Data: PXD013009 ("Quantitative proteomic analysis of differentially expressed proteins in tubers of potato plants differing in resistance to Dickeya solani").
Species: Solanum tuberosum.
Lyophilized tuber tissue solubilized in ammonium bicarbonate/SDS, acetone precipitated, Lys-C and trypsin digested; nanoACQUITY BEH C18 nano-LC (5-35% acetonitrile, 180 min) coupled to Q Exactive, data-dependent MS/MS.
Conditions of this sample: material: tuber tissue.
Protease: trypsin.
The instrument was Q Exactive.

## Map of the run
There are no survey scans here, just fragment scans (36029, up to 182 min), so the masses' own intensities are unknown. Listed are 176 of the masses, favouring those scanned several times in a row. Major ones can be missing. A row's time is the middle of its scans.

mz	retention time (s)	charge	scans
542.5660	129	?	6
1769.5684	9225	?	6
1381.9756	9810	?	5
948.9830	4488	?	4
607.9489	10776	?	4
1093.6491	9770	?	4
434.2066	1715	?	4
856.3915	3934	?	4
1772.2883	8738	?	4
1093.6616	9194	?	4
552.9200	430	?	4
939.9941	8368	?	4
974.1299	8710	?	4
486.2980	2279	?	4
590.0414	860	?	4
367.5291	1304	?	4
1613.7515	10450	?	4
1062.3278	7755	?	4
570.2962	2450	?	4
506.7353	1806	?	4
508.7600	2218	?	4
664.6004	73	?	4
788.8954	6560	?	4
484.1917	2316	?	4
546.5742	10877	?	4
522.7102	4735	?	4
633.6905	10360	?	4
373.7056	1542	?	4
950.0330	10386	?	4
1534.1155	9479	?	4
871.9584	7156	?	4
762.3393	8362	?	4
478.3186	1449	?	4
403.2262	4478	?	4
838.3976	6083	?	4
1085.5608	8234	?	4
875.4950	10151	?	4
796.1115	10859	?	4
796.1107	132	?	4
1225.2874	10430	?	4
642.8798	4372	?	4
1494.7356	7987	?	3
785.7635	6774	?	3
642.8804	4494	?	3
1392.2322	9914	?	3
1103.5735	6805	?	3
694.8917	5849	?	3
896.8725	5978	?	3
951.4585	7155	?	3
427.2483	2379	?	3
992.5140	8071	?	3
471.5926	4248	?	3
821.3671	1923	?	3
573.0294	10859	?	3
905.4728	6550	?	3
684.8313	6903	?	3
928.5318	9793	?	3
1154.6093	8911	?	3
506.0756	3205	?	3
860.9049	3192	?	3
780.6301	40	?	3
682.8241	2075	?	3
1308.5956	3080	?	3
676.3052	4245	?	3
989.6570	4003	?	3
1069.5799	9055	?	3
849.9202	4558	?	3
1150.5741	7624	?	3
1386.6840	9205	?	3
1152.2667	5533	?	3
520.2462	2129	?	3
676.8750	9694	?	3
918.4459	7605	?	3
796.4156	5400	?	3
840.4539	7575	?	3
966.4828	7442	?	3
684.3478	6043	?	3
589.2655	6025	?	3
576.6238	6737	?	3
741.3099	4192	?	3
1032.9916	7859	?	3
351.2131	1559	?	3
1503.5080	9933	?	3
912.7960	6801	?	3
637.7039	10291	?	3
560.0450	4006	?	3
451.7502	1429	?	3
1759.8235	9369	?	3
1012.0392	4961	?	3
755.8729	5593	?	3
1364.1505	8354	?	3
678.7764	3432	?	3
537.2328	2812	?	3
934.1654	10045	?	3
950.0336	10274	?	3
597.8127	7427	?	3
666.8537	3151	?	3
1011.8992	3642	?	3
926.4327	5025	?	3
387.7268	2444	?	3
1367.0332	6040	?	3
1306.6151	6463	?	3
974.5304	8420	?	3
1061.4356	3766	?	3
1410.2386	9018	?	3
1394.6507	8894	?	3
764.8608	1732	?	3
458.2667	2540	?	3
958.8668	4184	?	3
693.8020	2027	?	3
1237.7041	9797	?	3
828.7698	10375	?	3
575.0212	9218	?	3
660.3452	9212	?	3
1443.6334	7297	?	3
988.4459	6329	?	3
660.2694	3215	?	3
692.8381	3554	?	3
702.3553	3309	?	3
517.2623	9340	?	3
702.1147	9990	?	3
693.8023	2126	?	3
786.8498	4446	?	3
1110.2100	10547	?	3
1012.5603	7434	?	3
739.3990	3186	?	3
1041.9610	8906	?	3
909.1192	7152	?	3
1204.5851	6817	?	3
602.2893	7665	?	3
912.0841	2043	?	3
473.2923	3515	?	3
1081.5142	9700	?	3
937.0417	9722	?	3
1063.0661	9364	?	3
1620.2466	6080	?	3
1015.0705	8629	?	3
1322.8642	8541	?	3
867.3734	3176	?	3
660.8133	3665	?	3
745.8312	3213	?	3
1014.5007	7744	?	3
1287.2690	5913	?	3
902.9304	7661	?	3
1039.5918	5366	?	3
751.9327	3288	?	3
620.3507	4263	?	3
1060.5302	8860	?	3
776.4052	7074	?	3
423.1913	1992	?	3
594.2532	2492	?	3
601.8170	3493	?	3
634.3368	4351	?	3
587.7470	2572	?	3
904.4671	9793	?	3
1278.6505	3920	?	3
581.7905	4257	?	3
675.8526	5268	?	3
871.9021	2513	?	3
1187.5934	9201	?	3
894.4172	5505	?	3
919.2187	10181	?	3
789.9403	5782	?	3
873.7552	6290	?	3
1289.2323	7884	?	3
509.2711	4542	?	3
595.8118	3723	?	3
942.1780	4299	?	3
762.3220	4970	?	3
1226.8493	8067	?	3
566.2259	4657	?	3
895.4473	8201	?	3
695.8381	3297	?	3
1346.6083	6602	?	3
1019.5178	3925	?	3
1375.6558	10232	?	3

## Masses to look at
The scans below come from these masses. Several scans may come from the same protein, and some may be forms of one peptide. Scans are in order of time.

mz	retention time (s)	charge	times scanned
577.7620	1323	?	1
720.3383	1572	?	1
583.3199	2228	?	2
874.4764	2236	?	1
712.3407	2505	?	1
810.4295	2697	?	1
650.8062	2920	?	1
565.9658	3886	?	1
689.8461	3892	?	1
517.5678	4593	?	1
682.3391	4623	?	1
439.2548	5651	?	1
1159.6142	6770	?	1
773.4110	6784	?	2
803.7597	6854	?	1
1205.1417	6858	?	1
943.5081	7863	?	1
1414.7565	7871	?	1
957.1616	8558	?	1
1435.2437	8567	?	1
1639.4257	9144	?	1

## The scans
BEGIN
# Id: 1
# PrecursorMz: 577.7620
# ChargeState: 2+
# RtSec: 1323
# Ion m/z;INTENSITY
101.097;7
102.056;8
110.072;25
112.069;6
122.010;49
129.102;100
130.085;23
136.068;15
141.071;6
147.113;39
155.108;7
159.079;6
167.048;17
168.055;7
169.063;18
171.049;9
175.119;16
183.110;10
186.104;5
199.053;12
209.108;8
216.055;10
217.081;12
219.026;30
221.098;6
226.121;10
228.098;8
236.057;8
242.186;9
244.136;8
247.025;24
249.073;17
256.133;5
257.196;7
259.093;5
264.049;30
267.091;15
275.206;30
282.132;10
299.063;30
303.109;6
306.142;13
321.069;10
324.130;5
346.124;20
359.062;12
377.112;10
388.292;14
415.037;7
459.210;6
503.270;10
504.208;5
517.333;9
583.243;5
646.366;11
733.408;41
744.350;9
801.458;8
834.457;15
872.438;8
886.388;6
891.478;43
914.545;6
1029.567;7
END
Peak assignments: y1+ 147.113 | y2+ 275.206 | y3+ 388.292 | y4+ 517.333 | y6+ 733.408 | y7+ 834.457 | y8+ 891.478 | y9++ 503.270 | b2+ 264.049 | b3+ 321.069 | y1-H2O+ 129.102 | y1-NH3+ 130.085 | y2-H2O+ 257.196 | b2-NH3+ 247.025 | a1+ 122.010 | a2+ 236.057 | int SEE 346.124 | int SEEI 459.210 | imm E 102.056
Peptide call: C[Methylthio]NGTSEEIKK
Confidence: 99%
Runners-up: none in contention

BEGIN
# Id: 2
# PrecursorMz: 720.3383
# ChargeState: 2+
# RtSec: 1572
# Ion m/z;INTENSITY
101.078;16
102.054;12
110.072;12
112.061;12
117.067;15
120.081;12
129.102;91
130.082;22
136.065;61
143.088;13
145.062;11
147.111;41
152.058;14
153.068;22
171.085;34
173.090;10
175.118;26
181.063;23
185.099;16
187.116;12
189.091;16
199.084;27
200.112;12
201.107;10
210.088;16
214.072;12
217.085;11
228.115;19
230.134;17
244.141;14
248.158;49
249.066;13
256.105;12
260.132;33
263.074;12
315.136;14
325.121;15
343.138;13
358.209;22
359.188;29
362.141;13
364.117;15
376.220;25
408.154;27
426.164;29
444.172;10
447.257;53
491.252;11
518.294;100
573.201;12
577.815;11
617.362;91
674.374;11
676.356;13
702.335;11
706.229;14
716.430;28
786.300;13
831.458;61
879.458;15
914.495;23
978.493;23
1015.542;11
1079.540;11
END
Peak assignments: y1+ 147.111 | y2+ 248.158 | y3+ 376.220 | y4+ 447.257 | y5+ 518.294 | y6+ 617.362 | y7+ 716.430 | y8+ 831.458 | y9+ 978.493 | y10+ 1079.540 | b2+ 217.085 | y1-H2O+ 129.102 | y3-H2O+ 358.209 | y9-CH4SO+ 914.495 | y10-CH4SO+ 1015.542 | b5-H2O+ 444.172 | b7-H2O+ 706.229 | a1+ 102.054 | int M[Oxidation]DV 362.141 | int TM[Oxidation]D 364.117
Peptide call: ESGSTM[Oxidation]DVVAAQTK
Confidence: 99%
Runners-up: none in contention

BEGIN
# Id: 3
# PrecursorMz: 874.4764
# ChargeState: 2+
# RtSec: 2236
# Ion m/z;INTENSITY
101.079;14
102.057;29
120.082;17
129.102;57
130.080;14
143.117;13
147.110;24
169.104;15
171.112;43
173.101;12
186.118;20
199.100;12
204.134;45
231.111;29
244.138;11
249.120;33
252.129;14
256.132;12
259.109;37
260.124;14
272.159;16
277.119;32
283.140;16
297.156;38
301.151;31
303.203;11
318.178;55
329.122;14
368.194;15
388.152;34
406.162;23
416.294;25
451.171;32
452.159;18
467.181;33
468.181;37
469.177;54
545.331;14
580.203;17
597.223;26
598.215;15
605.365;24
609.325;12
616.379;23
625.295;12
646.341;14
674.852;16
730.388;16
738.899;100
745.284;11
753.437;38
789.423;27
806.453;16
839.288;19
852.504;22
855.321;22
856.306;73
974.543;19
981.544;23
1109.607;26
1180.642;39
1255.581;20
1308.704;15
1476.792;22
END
Peak assignments: y3+ 416.294 | y5+ 616.379 | y6+ 753.437 | y7+ 852.504 | y8+ 981.544 | y9+ 1109.607 | y10+ 1180.642 | y11+ 1308.704 | y13+ 1476.792 | y13++ 738.899 | y14++ 789.423 | b2+ 171.112 | b3+ 272.159 | y1-H2O+ 129.102 | y11-NH3++ 646.341 | y13-NH3++ 730.388 | a2+ 143.117 | int PAQ 297.156 | int PAQA 368.194 | int PAQAQE 625.295
Peptide call: VATPAQAQEVHAELRK
Confidence: 99%
Runners-up: none in contention

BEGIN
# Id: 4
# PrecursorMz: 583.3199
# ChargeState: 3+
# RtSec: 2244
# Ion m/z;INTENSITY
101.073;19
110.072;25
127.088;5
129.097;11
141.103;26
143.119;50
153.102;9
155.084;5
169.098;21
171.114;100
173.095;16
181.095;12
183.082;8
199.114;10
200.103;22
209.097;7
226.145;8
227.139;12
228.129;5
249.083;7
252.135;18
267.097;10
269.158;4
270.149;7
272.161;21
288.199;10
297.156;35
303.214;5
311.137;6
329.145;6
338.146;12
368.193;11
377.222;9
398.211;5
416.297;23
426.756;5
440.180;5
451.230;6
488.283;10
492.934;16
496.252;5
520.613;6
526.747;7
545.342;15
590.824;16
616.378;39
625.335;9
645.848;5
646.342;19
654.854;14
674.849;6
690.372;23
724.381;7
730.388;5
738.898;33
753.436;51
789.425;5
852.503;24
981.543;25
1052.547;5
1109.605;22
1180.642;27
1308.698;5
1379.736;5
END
The same neutral mass as scan 3, at another charge and at about the same time. Shared peaks include that scan's y6+, y7+, y8+, y9+, y10+, y11+, y13++ and y14++.
Peak assignments: y2+ 303.214 | y3+ 416.297 | y4+ 545.342 | y5+ 616.378 | y6+ 753.436 | y6++ 377.222 | y7+ 852.503 | y7++ 426.756 | y8+ 981.543 | y9+ 1109.605 | y10+ 1180.642 | y10++ 590.824 | y11+ 1308.698 | y11++ 654.854 | y12+ 1379.736 | y12++ 690.372 | y13++ 738.898 | y13+++ 492.934 | y14++ 789.425 | b2+ 171.114 | b3+ 272.161 | y11-H2O++ 645.848 | y11-NH3++ 646.342 | y13-NH3++ 730.388 | b2-H2O+ 153.102 | a2+ 143.119 | int PA-CO 141.103 | int PA 169.098 | int AQ 200.103 | int PAQ 297.156 | int AQE-H2O 311.137 | int AQE 329.145 | int HAE 338.146 | int PAQA 368.193 | int HAEL 451.230 | int PAQAQ 496.252 | imm H 110.072
Peptide call: VATPAQAQEVHAELRK
Confidence: 99%
Runners-up: none in contention

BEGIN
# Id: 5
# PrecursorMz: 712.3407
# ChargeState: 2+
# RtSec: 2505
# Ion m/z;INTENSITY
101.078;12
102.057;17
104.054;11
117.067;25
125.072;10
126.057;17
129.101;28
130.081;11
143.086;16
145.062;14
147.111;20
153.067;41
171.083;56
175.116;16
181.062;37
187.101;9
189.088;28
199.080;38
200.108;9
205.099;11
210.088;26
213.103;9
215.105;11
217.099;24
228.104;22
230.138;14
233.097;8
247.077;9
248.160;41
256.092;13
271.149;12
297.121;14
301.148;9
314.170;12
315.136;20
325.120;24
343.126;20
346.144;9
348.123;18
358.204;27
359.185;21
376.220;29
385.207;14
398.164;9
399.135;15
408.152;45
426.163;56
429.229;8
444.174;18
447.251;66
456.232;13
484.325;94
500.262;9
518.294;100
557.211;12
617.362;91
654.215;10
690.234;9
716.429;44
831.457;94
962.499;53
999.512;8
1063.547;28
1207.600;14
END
Compared with scan 2, the neutral mass is about 16.00 Da lighter. Shared peaks include that scan's y1+, y2+, y3+, y5+, y6+, y7+ and y8+. Shifted by that mass: scan 2's y9+ to 962.499, y10+ to 1063.547.
Peak assignments: y1+ 147.111 | y2+ 248.160 | y3+ 376.220 | y5+ 518.294 | y6+ 617.362 | y7+ 716.429 | y8+ 831.457 | y9+ 962.499 | y10+ 1063.547 | y12+ 1207.600 | y1-H2O+ 129.101 | b3-H2O+ 256.092 | b4-H2O+ 343.126 | b5-H2O+ 444.174 | b7-H2O+ 690.234 | a1+ 102.057 | a2+ 189.088 | int SG-CO 117.067 | int SG 145.062 | int TM-CO 205.099 | int DV 215.105 | int TM 233.097 | int MD 247.077 | int DVV 314.170 | int MDV 346.144 | int TMD 348.123 | int DVVA 385.207 | imm M 104.054
Peptide call: ESGSTMDVVAAQTK
Confidence: 99%
Runners-up: none in contention

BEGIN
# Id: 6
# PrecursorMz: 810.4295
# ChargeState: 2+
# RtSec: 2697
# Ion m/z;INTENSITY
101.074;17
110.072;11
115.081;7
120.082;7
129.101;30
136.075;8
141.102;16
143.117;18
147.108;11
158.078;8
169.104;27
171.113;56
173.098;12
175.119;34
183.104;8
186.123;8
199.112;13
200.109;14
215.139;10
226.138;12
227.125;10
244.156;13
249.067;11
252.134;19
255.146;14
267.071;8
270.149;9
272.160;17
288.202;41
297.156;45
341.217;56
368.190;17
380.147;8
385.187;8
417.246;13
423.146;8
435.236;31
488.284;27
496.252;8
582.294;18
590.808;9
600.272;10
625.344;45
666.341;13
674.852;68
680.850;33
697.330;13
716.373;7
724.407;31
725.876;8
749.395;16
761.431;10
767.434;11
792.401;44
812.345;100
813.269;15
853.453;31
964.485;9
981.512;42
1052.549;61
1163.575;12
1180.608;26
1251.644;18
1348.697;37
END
Against scan 4, the neutral mass is about 128.09 Da lighter. Shared peaks include scan 4's b2+ and b3+. Moved by the same mass: scan 4's y2+ to 175.119 (y1+ here), y3+ to 288.202 (y2+ here), y4+ to 417.246 (y3+ here), y5+ to 488.284 (y4+ here), y6+ to 625.344 (y5+ here).
Peak assignments: y1+ 175.119 | y2+ 288.202 | y3+ 417.246 | y4+ 488.284 | y5+ 625.344 | y6+ 724.407 | y7+ 853.453 | y8+ 981.512 | y9+ 1052.549 | y10+ 1180.608 | y10++ 590.808 | y11+ 1251.644 | y12+ 1348.697 | y12++ 674.852 | b2+ 171.113 | b3+ 272.160 | y8-NH3+ 964.485 | y10-NH3+ 1163.575 | y10-NH3++ 582.294 | y12-NH3++ 666.341 | y13-H2O++ 716.373 | b8-H2O+ 749.395 | a2+ 143.117 | int PAQ 297.156 | int PAQA 368.190 | int PAQAQ 496.252 | imm H 110.072
Peptide call: VATPAQAQEVHAELR
Confidence: 99%
Runners-up: none in contention

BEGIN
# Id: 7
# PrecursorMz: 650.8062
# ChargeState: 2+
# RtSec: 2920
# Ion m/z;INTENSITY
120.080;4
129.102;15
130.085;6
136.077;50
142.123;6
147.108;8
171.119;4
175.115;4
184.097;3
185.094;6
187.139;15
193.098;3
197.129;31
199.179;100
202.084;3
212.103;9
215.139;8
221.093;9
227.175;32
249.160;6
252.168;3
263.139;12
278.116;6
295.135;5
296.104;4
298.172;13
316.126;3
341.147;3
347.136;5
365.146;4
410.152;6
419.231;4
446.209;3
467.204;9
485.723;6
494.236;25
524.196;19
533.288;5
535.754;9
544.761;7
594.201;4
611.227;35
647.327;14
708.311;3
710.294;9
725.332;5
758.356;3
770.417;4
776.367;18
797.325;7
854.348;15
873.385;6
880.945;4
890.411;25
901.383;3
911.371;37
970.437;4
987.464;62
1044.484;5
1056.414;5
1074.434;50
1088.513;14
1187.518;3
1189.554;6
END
Peak assignments: y3+ 410.152 | y5+ 524.196 | y6+ 611.227 | y7+ 710.294 | y8+ 797.325 | y9+ 854.348 | y10+ 911.371 | y11+ 1074.434 | y12+ 1187.518 | b2+ 227.175 | y1-H2O+ 129.102 | y1-NH3+ 130.085 | y6-NH3+ 594.201 | y7-NH3++ 347.136 | y11-H2O+ 1056.414 | a2+ 199.179 | int YG-CO 193.098 | int YG 221.093 | int YGG 278.116 | int SGGN 316.126 | int YGGS 365.146 | imm Y 136.077
Peptide call: IIYGGSVSGGNC[Methylthio]K
Confidence: 99%
Runners-up: none in contention

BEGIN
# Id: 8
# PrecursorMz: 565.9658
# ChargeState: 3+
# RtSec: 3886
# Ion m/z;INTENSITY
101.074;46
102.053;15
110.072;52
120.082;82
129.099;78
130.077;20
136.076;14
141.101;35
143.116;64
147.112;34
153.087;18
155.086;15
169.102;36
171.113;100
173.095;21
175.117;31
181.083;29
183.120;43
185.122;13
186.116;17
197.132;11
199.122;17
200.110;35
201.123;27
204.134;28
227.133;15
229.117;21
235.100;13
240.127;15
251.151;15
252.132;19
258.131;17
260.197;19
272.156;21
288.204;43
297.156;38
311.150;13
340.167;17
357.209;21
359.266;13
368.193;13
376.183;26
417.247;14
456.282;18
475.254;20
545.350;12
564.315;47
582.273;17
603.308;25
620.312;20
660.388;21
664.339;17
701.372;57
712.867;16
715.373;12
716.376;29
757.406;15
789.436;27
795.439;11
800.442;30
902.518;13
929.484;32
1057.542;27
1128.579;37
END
Peak assignments: y1+ 175.117 | y2+ 288.204 | y3+ 417.247 | y4+ 564.315 | y5+ 701.372 | y6+ 800.442 | y7+ 929.484 | y8+ 1057.542 | y9+ 1128.579 | y11++ 664.339 | y12++ 712.867 | b2+ 171.113 | y10-NH3++ 620.312 | a2+ 143.116 | int PAQ 297.156 | int PAQA 368.193 | imm H 110.072 | imm F 120.082
Peptide call: VATPAQAQEVHFELR
Confidence: 99%
Runners-up: none in contention
Another precursor seems to contribute: VEKVPGGQLEDSVVLK, charge 3, m/z 566.32; its peaks: y1+ 147.112 | b2+ 229.117 | y2+ 260.197 | y3+ 359.266 | b4+ 456.282 | y6+ 660.388 | y7+ 789.436 | b8+ 795.439 | y8+ 902.518

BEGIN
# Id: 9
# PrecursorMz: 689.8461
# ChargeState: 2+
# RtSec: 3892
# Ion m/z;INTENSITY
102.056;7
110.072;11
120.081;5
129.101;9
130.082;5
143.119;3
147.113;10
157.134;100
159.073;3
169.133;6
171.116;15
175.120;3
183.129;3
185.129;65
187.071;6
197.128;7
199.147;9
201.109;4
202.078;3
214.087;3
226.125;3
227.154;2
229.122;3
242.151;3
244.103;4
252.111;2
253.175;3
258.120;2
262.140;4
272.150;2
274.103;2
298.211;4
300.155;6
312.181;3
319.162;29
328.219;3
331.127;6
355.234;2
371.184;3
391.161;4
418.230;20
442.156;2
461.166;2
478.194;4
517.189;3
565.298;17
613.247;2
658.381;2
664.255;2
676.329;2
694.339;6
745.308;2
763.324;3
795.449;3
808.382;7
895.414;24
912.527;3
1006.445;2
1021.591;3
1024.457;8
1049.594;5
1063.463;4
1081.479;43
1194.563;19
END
Peak assignments: y1+ 147.113 | y2+ 262.140 | y3+ 319.162 | y4+ 418.230 | y5+ 565.298 | y6+ 694.339 | y7+ 808.382 | y8+ 895.414 | y9+ 1024.457 | y10+ 1081.479 | y11+ 1194.563 | b2+ 185.129 | b3+ 298.211 | b4+ 355.234 | y1-H2O+ 129.101 | y6-H2O+ 676.329 | y9-H2O+ 1006.445 | y10-H2O+ 1063.463 | a2+ 157.134 | int GE 187.071 | int GES 274.103 | int LGE 300.155 | int ESN 331.127 | int NEF 391.161 | int SNEF 478.194 | imm E 102.056 | imm F 120.081
Peptide call: AILGESNEFVGDK
Confidence: 99%
Runners-up: none in contention

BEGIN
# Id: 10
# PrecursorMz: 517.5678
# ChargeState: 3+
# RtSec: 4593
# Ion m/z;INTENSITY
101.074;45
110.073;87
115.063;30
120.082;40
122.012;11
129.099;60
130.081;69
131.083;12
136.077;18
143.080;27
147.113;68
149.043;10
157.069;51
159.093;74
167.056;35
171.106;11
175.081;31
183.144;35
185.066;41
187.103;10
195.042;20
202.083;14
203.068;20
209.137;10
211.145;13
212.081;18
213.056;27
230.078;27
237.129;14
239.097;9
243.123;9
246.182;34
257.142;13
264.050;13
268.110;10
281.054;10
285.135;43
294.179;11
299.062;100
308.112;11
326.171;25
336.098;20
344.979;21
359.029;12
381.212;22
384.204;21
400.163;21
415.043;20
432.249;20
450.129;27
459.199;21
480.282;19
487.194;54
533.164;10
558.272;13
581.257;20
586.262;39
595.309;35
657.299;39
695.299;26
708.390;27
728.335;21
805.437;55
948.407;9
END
Peak assignments: y1+ 147.113 | y2+ 246.182 | y4+ 581.257 | y5+ 695.299 | b2+ 203.068 | b4+ 487.194 | b5+ 586.262 | b6+ 657.299 | b7+ 728.335 | y8-NH3+ 948.407 | a4+ 459.199 | int FHV 384.204 | int DFH 400.163 | int NC[Methylthio]W 450.129 | imm H 110.073 | imm F 120.082 | imm W 159.093
Peptide call: SDFHVAAQNC[Methylthio]WVK
Confidence: 99%
Runners-up: none in contention
Another precursor seems to contribute: DNPLDVSFK, charge 2, m/z 517.76; its peaks: b2+ 230.078 | y2+ 294.179 | y3+ 381.212 | y4+ 480.282 | y5+ 595.309 | y6+ 708.390

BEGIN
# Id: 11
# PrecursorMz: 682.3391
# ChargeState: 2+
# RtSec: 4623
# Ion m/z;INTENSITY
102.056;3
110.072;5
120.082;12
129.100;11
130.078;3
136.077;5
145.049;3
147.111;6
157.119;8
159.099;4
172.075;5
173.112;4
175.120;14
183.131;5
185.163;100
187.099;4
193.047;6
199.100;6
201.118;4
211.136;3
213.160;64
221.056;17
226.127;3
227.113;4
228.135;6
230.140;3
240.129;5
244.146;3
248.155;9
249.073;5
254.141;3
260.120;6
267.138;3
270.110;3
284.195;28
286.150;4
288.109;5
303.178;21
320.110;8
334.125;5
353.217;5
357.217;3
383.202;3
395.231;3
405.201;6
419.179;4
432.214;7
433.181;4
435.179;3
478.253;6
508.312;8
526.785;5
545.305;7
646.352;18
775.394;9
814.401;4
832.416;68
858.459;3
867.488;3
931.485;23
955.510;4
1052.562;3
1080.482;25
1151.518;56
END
Peak assignments: y1+ 175.120 | y2+ 303.178 | y4+ 545.305 | y5+ 646.352 | y6+ 775.394 | y7+ 832.416 | y8+ 931.485 | y9+ 1080.482 | y10+ 1151.518 | b2+ 213.160 | b3+ 284.195 | y2-NH3+ 286.150 | y7-H2O+ 814.401 | a2+ 185.163 | int C[Methylthio]V 249.073 | int AC[Methylthio]V 320.110 | int IAC[Methylthio] 334.125 | imm E 102.056
Peptide call: VIAC[Methylthio]VGETLEQR
Confidence: 99%
Runners-up: none in contention

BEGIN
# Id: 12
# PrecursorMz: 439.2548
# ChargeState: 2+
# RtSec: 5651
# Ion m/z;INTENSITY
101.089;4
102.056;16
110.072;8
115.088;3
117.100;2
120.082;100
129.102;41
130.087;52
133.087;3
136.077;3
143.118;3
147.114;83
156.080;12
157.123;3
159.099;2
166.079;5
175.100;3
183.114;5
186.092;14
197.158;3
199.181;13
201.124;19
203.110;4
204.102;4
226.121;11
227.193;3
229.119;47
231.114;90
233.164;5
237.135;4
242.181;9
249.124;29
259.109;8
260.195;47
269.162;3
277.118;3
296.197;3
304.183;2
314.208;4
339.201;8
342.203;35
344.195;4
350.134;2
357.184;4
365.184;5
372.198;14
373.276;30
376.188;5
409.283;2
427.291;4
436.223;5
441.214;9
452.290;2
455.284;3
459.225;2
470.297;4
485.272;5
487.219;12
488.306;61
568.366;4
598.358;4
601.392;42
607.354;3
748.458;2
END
Peak assignments: y1+ 147.114 | y2+ 260.195 | y3+ 373.276 | y4+ 488.306 | y5+ 601.392 | y6+ 748.458 | b2+ 277.118 | y1-H2O+ 129.102 | y1-NH3+ 130.087 | y4-H2O+ 470.297 | b2-H2O+ 259.109 | b3-H2O+ 372.198 | b4-H2O+ 487.219 | a1+ 102.056 | a2+ 249.124 | int ID-CO 201.124 | int ID 229.119 | int IDI 342.203 | int FID 376.188 | int IDII 455.284 | imm F 120.082
Peptide call: EFIDIIK
Confidence: 80%
Runners-up: EFLDLIK, probability 20%
The I/L forms fit the peaks equally well.

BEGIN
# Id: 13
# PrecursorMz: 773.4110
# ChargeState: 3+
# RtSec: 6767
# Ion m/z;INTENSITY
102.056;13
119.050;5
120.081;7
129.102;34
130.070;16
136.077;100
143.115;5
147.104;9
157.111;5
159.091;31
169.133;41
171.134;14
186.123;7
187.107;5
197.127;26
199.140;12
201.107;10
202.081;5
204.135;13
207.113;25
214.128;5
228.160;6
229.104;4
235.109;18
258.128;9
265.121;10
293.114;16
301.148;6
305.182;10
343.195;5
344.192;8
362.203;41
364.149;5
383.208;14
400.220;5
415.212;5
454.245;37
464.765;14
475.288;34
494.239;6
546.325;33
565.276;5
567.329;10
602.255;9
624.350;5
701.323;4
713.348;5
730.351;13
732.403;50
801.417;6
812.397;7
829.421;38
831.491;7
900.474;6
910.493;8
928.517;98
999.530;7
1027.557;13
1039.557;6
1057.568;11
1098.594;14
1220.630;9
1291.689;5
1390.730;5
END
Peak assignments: y2+ 204.135 | y3+ 305.182 | y4+ 362.203 | y5+ 475.288 | y6+ 546.325 | y7+ 732.403 | y9+ 928.517 | y9++ 464.765 | y10+ 1057.568 | y11+ 1220.630 | y13+ 1390.730 | b3+ 343.195 | b6+ 730.351 | b7+ 829.421 | b7++ 415.212 | b9+ 1027.557 | b10+ 1098.594 | y1-H2O+ 129.102 | y2-H2O+ 186.123 | y2-NH3+ 187.107 | y4-H2O+ 344.192 | y10-H2O+ 1039.557 | b7-NH3+ 812.397 | int PV-CO 169.133 | int PV 197.127 | int SN 202.081 | int AY-CO 207.113 | int AY 235.109 | int YE-CO 265.121 | int YE 293.114 | int SNV 301.148 | int AYE 364.149 | int PVW 383.208 | int SNVV 400.220 | int PVWA 454.245 | int PVWAI 567.329 | int PVWAIG 624.350 | imm E 102.056 | imm Y 136.077 | imm W 159.091
Peptide call: VKDWSNVVVAYEPVWAIGTGK
Confidence: 99%
Runners-up: none in contention

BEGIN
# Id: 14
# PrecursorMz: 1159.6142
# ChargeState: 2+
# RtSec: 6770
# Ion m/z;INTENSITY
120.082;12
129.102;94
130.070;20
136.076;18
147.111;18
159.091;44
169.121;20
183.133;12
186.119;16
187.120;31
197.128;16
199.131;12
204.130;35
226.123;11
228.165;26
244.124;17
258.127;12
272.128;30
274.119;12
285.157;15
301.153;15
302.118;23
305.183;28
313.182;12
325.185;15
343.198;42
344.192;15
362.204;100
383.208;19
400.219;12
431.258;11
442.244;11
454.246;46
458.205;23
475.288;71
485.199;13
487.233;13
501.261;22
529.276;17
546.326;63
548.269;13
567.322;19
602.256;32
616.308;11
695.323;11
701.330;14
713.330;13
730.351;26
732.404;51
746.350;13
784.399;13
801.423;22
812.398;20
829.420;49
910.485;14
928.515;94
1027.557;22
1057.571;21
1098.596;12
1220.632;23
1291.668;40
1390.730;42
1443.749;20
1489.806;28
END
Same neutral mass as scan 13, in a different charge state and at about the same time. Recurring here: that scan's y3+, y4+, y5+, y6+, y7+, y10+, y11+ and y13+.
Peak assignments: y1+ 147.111 | y3+ 305.183 | y4+ 362.204 | y5+ 475.288 | y6+ 546.326 | y7+ 732.404 | y10+ 1057.571 | y11+ 1220.632 | y12+ 1291.668 | y13+ 1390.730 | y14+ 1489.806 | b3+ 343.198 | b4+ 529.276 | b5+ 616.308 | b6+ 730.351 | b7+ 829.420 | b9+ 1027.557 | b10+ 1098.596 | y1-H2O+ 129.102 | y4-H2O+ 344.192 | b3-H2O+ 325.185 | b6-NH3+ 713.330 | b7-NH3+ 812.398 | b8-H2O+ 910.485 | a7+ 801.423 | int PV 197.128 | int WS 274.119 | int SNV 301.153 | int PVW 383.208 | int SNVV 400.219 | int PVWA 454.246 | int WSNV 487.233 | imm Y 136.076 | imm W 159.091
Peptide call: VKDWSNVVVAYEPVWAIGTGK
Confidence: 99%
Runners-up: none in contention

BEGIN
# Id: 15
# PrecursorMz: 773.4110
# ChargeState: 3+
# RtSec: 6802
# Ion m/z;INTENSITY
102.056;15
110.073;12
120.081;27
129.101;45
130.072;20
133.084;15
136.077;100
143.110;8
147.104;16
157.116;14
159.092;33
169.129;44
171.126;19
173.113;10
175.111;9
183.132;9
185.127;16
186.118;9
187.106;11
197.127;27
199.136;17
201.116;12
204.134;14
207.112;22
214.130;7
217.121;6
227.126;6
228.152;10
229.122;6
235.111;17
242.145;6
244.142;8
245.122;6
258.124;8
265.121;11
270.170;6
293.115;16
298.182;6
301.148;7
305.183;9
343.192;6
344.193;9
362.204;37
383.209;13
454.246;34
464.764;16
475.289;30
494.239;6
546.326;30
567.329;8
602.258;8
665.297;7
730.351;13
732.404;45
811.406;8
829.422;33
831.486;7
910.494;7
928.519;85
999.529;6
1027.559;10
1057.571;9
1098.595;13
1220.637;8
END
Same precursor as scan 13. Shared peaks include scan 13's y4+, y5+, y6+, y7+, y9+, y9++, y10+ and y11+.
Peak assignments: y2+ 204.134 | y3+ 305.183 | y4+ 362.204 | y5+ 475.289 | y6+ 546.326 | y7+ 732.404 | y9+ 928.519 | y9++ 464.764 | y10+ 1057.571 | y11+ 1220.637 | b6+ 730.351 | b7+ 829.422 | b9+ 1027.559 | b10+ 1098.595 | y1-H2O+ 129.101 | y2-NH3+ 187.106 | y4-H2O+ 344.193 | b7-H2O+ 811.406 | int PV 197.127 | int AY-CO 207.112 | int AY 235.111 | int WA 258.124 | int YE-CO 265.121 | int YE 293.115 | int PVW 383.209 | int PVWA 454.246 | int PVWAI 567.329 | imm E 102.056 | imm Y 136.077 | imm W 159.092
Peptide call: VKDWSNVVVAYEPVWAIGTGK
Confidence: 99%
Runners-up: none in contention

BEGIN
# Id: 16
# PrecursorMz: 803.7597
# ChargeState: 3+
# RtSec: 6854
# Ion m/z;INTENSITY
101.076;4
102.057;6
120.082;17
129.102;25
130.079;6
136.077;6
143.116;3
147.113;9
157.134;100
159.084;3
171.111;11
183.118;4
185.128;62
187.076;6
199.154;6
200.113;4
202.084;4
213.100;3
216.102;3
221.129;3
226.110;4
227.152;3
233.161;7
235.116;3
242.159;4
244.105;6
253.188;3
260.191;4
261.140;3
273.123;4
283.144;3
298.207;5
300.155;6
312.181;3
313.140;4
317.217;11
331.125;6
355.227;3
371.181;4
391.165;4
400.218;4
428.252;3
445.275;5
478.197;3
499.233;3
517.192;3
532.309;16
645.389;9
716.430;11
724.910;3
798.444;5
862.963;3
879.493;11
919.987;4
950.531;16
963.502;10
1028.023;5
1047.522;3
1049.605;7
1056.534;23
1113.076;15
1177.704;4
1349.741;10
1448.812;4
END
Against scan 9, the neutral mass is about 1030.58 Da heavier. Recurring here: scan 9's b2+ and y1+. Moved by the same mass: scan 9's y3+ to 1349.741 (y13+ here), y4+ to 1448.812 (y14+ here).
Peak assignments: y1+ 147.113 | y3+ 317.217 | y4+ 445.275 | y5+ 532.309 | y6+ 645.389 | y7+ 716.430 | y8+ 879.493 | y9+ 950.531 | y10+ 1049.605 | y11+ 1177.704 | y13+ 1349.741 | y14+ 1448.812 | y14++ 724.910 | y15++ 798.444 | y16++ 862.963 | y17++ 919.987 | y18++ 963.502 | y19++ 1028.023 | y20++ 1056.534 | y21++ 1113.076 | b2+ 185.128 | y1-H2O+ 129.102 | y4-NH3+ 428.252 | y20-H2O++ 1047.522 | a2+ 157.134 | int LG 171.111 | int SN 202.084 | int LGE 300.155 | int ESN 331.125 | int VGDK 400.218 | int SNEF 478.197 | imm E 102.057 | imm F 120.082 | imm Y 136.077
Peptide call: AILGESNEFVGDKVAYALSQGLK
Confidence: 99%
Runners-up: none in contention

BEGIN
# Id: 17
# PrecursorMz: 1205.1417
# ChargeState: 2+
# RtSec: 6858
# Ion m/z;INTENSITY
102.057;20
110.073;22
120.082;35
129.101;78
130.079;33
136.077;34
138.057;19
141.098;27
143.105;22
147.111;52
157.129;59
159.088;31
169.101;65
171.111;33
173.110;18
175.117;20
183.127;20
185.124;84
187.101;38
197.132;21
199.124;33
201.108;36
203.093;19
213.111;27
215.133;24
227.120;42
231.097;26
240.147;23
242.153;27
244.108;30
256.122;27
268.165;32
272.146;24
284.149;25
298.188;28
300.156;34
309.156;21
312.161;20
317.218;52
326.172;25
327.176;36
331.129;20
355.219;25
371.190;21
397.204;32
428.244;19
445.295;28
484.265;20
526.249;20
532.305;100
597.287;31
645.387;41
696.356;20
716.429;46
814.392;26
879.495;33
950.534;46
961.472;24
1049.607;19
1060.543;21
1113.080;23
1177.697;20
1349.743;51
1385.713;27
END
The same neutral mass as scan 16, at another charge and at about the same time. The peaks in common include scan 16's y6+, y7+, y8+, y9+, y10+, y11+, y13+ and y21++.
Peak assignments: y1+ 147.111 | y3+ 317.218 | y5+ 532.305 | y6+ 645.387 | y7+ 716.429 | y8+ 879.495 | y9+ 950.534 | y10+ 1049.607 | y11+ 1177.697 | y13+ 1349.743 | y21++ 1113.080 | b8+ 814.392 | b9+ 961.472 | b10+ 1060.543 | y1-H2O+ 129.101 | y4-NH3+ 428.244 | int LGE 300.156 | imm E 102.057 | imm F 120.082 | imm Y 136.077
Peptide call: AILGESNEFVGDKVAYALSQGLK
Confidence: 99%
Runners-up: none in contention

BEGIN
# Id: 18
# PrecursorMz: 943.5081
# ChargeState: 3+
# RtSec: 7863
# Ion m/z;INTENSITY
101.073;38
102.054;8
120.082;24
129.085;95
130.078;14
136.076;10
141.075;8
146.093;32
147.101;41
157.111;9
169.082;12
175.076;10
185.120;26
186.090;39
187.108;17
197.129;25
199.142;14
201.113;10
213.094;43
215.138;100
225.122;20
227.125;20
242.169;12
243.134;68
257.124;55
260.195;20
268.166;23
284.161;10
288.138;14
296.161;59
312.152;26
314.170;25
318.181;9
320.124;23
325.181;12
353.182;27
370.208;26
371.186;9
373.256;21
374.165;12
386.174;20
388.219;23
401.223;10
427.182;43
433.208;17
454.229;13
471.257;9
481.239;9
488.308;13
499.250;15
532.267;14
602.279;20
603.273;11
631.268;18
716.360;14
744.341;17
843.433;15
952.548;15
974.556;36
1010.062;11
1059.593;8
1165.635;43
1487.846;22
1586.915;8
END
Peak assignments: y2+ 260.195 | y4+ 488.308 | y8+ 974.556 | y14+ 1487.846 | y15+ 1586.915 | y18++ 952.548 | y19++ 1010.062 | y20++ 1059.593 | y22++ 1165.635 | b2+ 243.134 | b3+ 314.170 | b5+ 499.250 | b2-H2O+ 225.122 | b3-H2O+ 296.161 | b4-H2O+ 353.182 | b5-H2O+ 481.239 | a1+ 102.054 | a2+ 215.138 | a5+ 471.257 | int AGQ 257.124 | int GFL 318.181 | int DGF 320.124 | int LAGQ 370.208 | int PDVD 427.182 | int DGFL 433.208 | int PEFID 602.279 | int PDVDGF 631.268 | imm F 120.082
Peptide call: ELAGQPDVDGFLVGGASLKPEFIDIIK
Confidence: 90%
Runners-up: none in contention

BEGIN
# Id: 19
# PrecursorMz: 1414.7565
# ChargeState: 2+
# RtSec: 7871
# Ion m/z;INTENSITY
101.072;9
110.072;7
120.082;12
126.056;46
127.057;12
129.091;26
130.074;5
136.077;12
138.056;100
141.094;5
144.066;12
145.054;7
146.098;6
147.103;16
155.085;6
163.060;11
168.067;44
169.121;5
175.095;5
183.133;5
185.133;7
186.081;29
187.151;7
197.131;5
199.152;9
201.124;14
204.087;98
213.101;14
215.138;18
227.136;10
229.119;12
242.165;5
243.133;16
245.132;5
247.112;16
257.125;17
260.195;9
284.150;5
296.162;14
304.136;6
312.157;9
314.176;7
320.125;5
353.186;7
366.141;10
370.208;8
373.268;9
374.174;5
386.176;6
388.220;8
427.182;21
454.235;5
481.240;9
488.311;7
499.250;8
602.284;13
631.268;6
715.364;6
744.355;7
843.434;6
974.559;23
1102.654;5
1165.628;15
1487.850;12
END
Same neutral mass as scan 18, in a different charge state and at about the same time. Shared peaks include that scan's b2+, b3+, b5+, y2+, y4+, y8+, y14+ and y22++.
Peak assignments: y2+ 260.195 | y4+ 488.311 | y8+ 974.559 | y9+ 1102.654 | y14+ 1487.850 | y22++ 1165.628 | b2+ 243.133 | b3+ 314.176 | b5+ 499.250 | b3-H2O+ 296.162 | b4-H2O+ 353.186 | b5-H2O+ 481.240 | a2+ 215.138 | imm Q 101.072 | imm F 120.082
Peptide call: ELAGQPDVDGFLVGGASLKPEFIDIIK
Confidence: 90%
Runners-up: none in contention

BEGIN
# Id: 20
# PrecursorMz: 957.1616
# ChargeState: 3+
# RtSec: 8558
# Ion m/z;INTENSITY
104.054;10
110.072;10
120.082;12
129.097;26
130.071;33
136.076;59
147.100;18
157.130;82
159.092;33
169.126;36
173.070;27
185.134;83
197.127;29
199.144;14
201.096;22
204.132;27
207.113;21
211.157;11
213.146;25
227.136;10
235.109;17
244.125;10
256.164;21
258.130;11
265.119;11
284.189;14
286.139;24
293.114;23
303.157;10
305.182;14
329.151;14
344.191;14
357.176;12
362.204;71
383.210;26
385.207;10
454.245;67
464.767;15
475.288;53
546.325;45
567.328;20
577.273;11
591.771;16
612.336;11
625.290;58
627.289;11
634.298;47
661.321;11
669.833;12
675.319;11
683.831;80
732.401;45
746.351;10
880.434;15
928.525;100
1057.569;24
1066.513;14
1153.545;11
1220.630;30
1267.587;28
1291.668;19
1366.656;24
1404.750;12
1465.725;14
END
Peak assignments: y2+ 204.132 | y3+ 305.182 | y4+ 362.204 | y5+ 475.288 | y6+ 546.325 | y7+ 732.401 | y9+ 928.525 | y9++ 464.767 | y10+ 1057.569 | y11+ 1220.630 | y12+ 1291.668 | y13+ 1404.750 | b3+ 256.164 | b4+ 385.207 | b6+ 612.336 | b8+ 880.434 | b9+ 1066.513 | b10+ 1153.545 | b10++ 577.273 | b11+ 1267.587 | b11++ 634.298 | b12+ 1366.656 | b12++ 683.831 | b13+ 1465.725 | y4-H2O+ 344.191 | b11-H2O++ 625.290 | b12-NH3++ 675.319 | int PV 197.127 | int VV 199.144 | int AY-CO 207.113 | int AY 235.109 | int YE-CO 265.119 | int YE 293.114 | int EQV 357.176 | int PVW 383.210 | int PVWA 454.245 | int PVWAI 567.328 | imm M 104.054 | imm H 110.072 | imm Y 136.076 | imm W 159.092
Peptide call: AIAEQVMHWSNVVLAYEPVWAIGTGK
Confidence: 99%
Runners-up: none in contention

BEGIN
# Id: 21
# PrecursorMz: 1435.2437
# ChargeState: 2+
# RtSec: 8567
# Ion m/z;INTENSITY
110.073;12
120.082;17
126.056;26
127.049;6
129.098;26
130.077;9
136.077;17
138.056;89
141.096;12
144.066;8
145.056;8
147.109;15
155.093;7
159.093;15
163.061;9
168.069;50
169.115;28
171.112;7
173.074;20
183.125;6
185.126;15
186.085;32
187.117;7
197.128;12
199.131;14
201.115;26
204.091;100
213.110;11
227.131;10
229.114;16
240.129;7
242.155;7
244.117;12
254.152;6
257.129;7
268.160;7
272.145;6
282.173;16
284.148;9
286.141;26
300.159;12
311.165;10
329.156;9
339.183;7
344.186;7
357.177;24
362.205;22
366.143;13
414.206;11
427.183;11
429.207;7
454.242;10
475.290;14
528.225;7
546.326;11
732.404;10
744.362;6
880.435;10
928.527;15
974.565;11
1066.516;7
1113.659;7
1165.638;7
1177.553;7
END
Same neutral mass as scan 20, in a different charge state and at about the same time. Recurring here: scan 20's b8+, b9+, y4+, y5+, y6+, y7+ and y9+.
Peak assignments: y4+ 362.205 | y5+ 475.290 | y6+ 546.326 | y7+ 732.404 | y9+ 928.527 | b2+ 185.126 | b8+ 880.435 | b9+ 1066.516 | imm H 110.073 | imm Y 136.077 | imm W 159.093
Peptide call: AIAEQVMHWSNVVLAYEPVWAIGTGK
Confidence: 90%
Runners-up: none in contention

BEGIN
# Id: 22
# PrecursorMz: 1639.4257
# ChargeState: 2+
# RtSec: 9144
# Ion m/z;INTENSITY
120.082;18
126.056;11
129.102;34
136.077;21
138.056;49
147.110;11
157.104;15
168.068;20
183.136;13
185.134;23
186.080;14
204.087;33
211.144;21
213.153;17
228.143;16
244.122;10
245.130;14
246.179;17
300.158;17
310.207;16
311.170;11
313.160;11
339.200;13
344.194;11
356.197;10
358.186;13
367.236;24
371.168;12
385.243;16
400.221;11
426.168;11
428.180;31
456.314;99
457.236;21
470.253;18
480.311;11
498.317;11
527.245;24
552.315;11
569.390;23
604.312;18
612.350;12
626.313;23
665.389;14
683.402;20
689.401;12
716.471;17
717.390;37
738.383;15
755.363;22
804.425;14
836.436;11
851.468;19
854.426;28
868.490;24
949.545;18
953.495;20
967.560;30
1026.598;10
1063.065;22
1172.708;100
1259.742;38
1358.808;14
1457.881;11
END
Peak assignments: y2+ 246.179 | y4+ 456.314 | y6+ 716.471 | y10+ 1172.708 | y11+ 1259.742 | y12+ 1358.808 | y13+ 1457.881 | b4+ 385.243 | b7+ 683.402 | b9+ 868.490 | b10+ 967.560 | y1-H2O+ 129.102 | b4-H2O+ 367.236 | b5-H2O+ 480.311 | b7-H2O+ 665.389 | b9-NH3+ 851.468 | b10-H2O+ 949.545 | int NAGQ 371.168 | int ATLN 400.221 | int PSQD 428.180 | int PSQDV 527.245 | int PPYVF 604.312 | int PSQDVV 626.313 | imm F 120.082 | imm Y 136.077
Peptide call: IVATLNAGQVPSQDVVEVVVSPPYVFLPLVK
Confidence: 90%
Runners-up: none in contention

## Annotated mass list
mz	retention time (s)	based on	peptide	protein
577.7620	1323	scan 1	C[Methylthio]NGTSEEIKK	Triosephosphate isomerase, cytosolic (A0ABQ7V1D6)
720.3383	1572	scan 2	ESGSTM[Oxidation]DVVAAQTK	Triosephosphate isomerase, cytosolic (A0ABQ7V1D6)
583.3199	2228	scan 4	VATPAQAQEVHAELRK	Triosephosphate isomerase, cytosolic (A0ABQ7V1D6)
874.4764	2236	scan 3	VATPAQAQEVHAELRK	Triosephosphate isomerase, cytosolic (A0ABQ7V1D6)
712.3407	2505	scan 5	ESGSTMDVVAAQTK	Triosephosphate isomerase, cytosolic (A0ABQ7V1D6)
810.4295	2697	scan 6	VATPAQAQEVHAELR	Triosephosphate isomerase, cytosolic (A0ABQ7V1D6)
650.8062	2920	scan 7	IIYGGSVSGGNC[Methylthio]K	Triosephosphate isomerase, cytosolic (A0ABQ7V1D6)
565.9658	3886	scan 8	VATPAQAQEVHFELR	a variant or close relative of Triosephosphate isomerase, cytosolic (A0ABQ7V1D6)
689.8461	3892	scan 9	AILGESNEFVGDK	Triosephosphate isomerase, cytosolic (A0ABQ7V1D6)
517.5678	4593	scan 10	SDFHVAAQNC[Methylthio]WVK	Triosephosphate isomerase, cytosolic (A0ABQ7V1D6)
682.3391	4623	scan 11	VIAC[Methylthio]VGETLEQR	Triosephosphate isomerase, cytosolic (A0ABQ7V1D6)
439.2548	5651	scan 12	EFIDIIK (I or L uncertain)	Triosephosphate isomerase, cytosolic (A0ABQ7V1D6)
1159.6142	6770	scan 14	VKDWSNVVVAYEPVWAIGTGK	Triosephosphate isomerase, cytosolic (A0ABQ7V1D6)
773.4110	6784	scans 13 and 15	VKDWSNVVVAYEPVWAIGTGK	Triosephosphate isomerase, cytosolic (A0ABQ7V1D6)
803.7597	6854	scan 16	AILGESNEFVGDKVAYALSQGLK	Triosephosphate isomerase, cytosolic (A0ABQ7V1D6)
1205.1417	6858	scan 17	AILGESNEFVGDKVAYALSQGLK	Triosephosphate isomerase, cytosolic (A0ABQ7V1D6)
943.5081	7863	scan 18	ELAGQPDVDGFLVGGASLKPEFIDIIK	Triosephosphate isomerase, cytosolic (A0ABQ7V1D6)
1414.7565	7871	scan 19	ELAGQPDVDGFLVGGASLKPEFIDIIK	Triosephosphate isomerase, cytosolic (A0ABQ7V1D6)
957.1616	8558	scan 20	AIAEQVMHWSNVVLAYEPVWAIGTGK	a variant or close relative of Triosephosphate isomerase, cytosolic (A0ABQ7V1D6)
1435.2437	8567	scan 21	AIAEQVMHWSNVVLAYEPVWAIGTGK	a variant or close relative of Triosephosphate isomerase, cytosolic (A0ABQ7V1D6)
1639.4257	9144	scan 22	IVATLNAGQVPSQDVVEVVVSPPYVFLPLVK	Triosephosphate isomerase, cytosolic (A0ABQ7V1D6)

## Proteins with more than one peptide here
- Scans 1, 2, 3, 4, 5, 6, 7, 8, 9, 10, 11, 12, 13, 14, 15, 16, 17, 18, 19, 20, 21 and 22: 15 peptides of Triosephosphate isomerase, cytosolic (KY290_020686, A0ABQ7V1D6) or of its close relatives.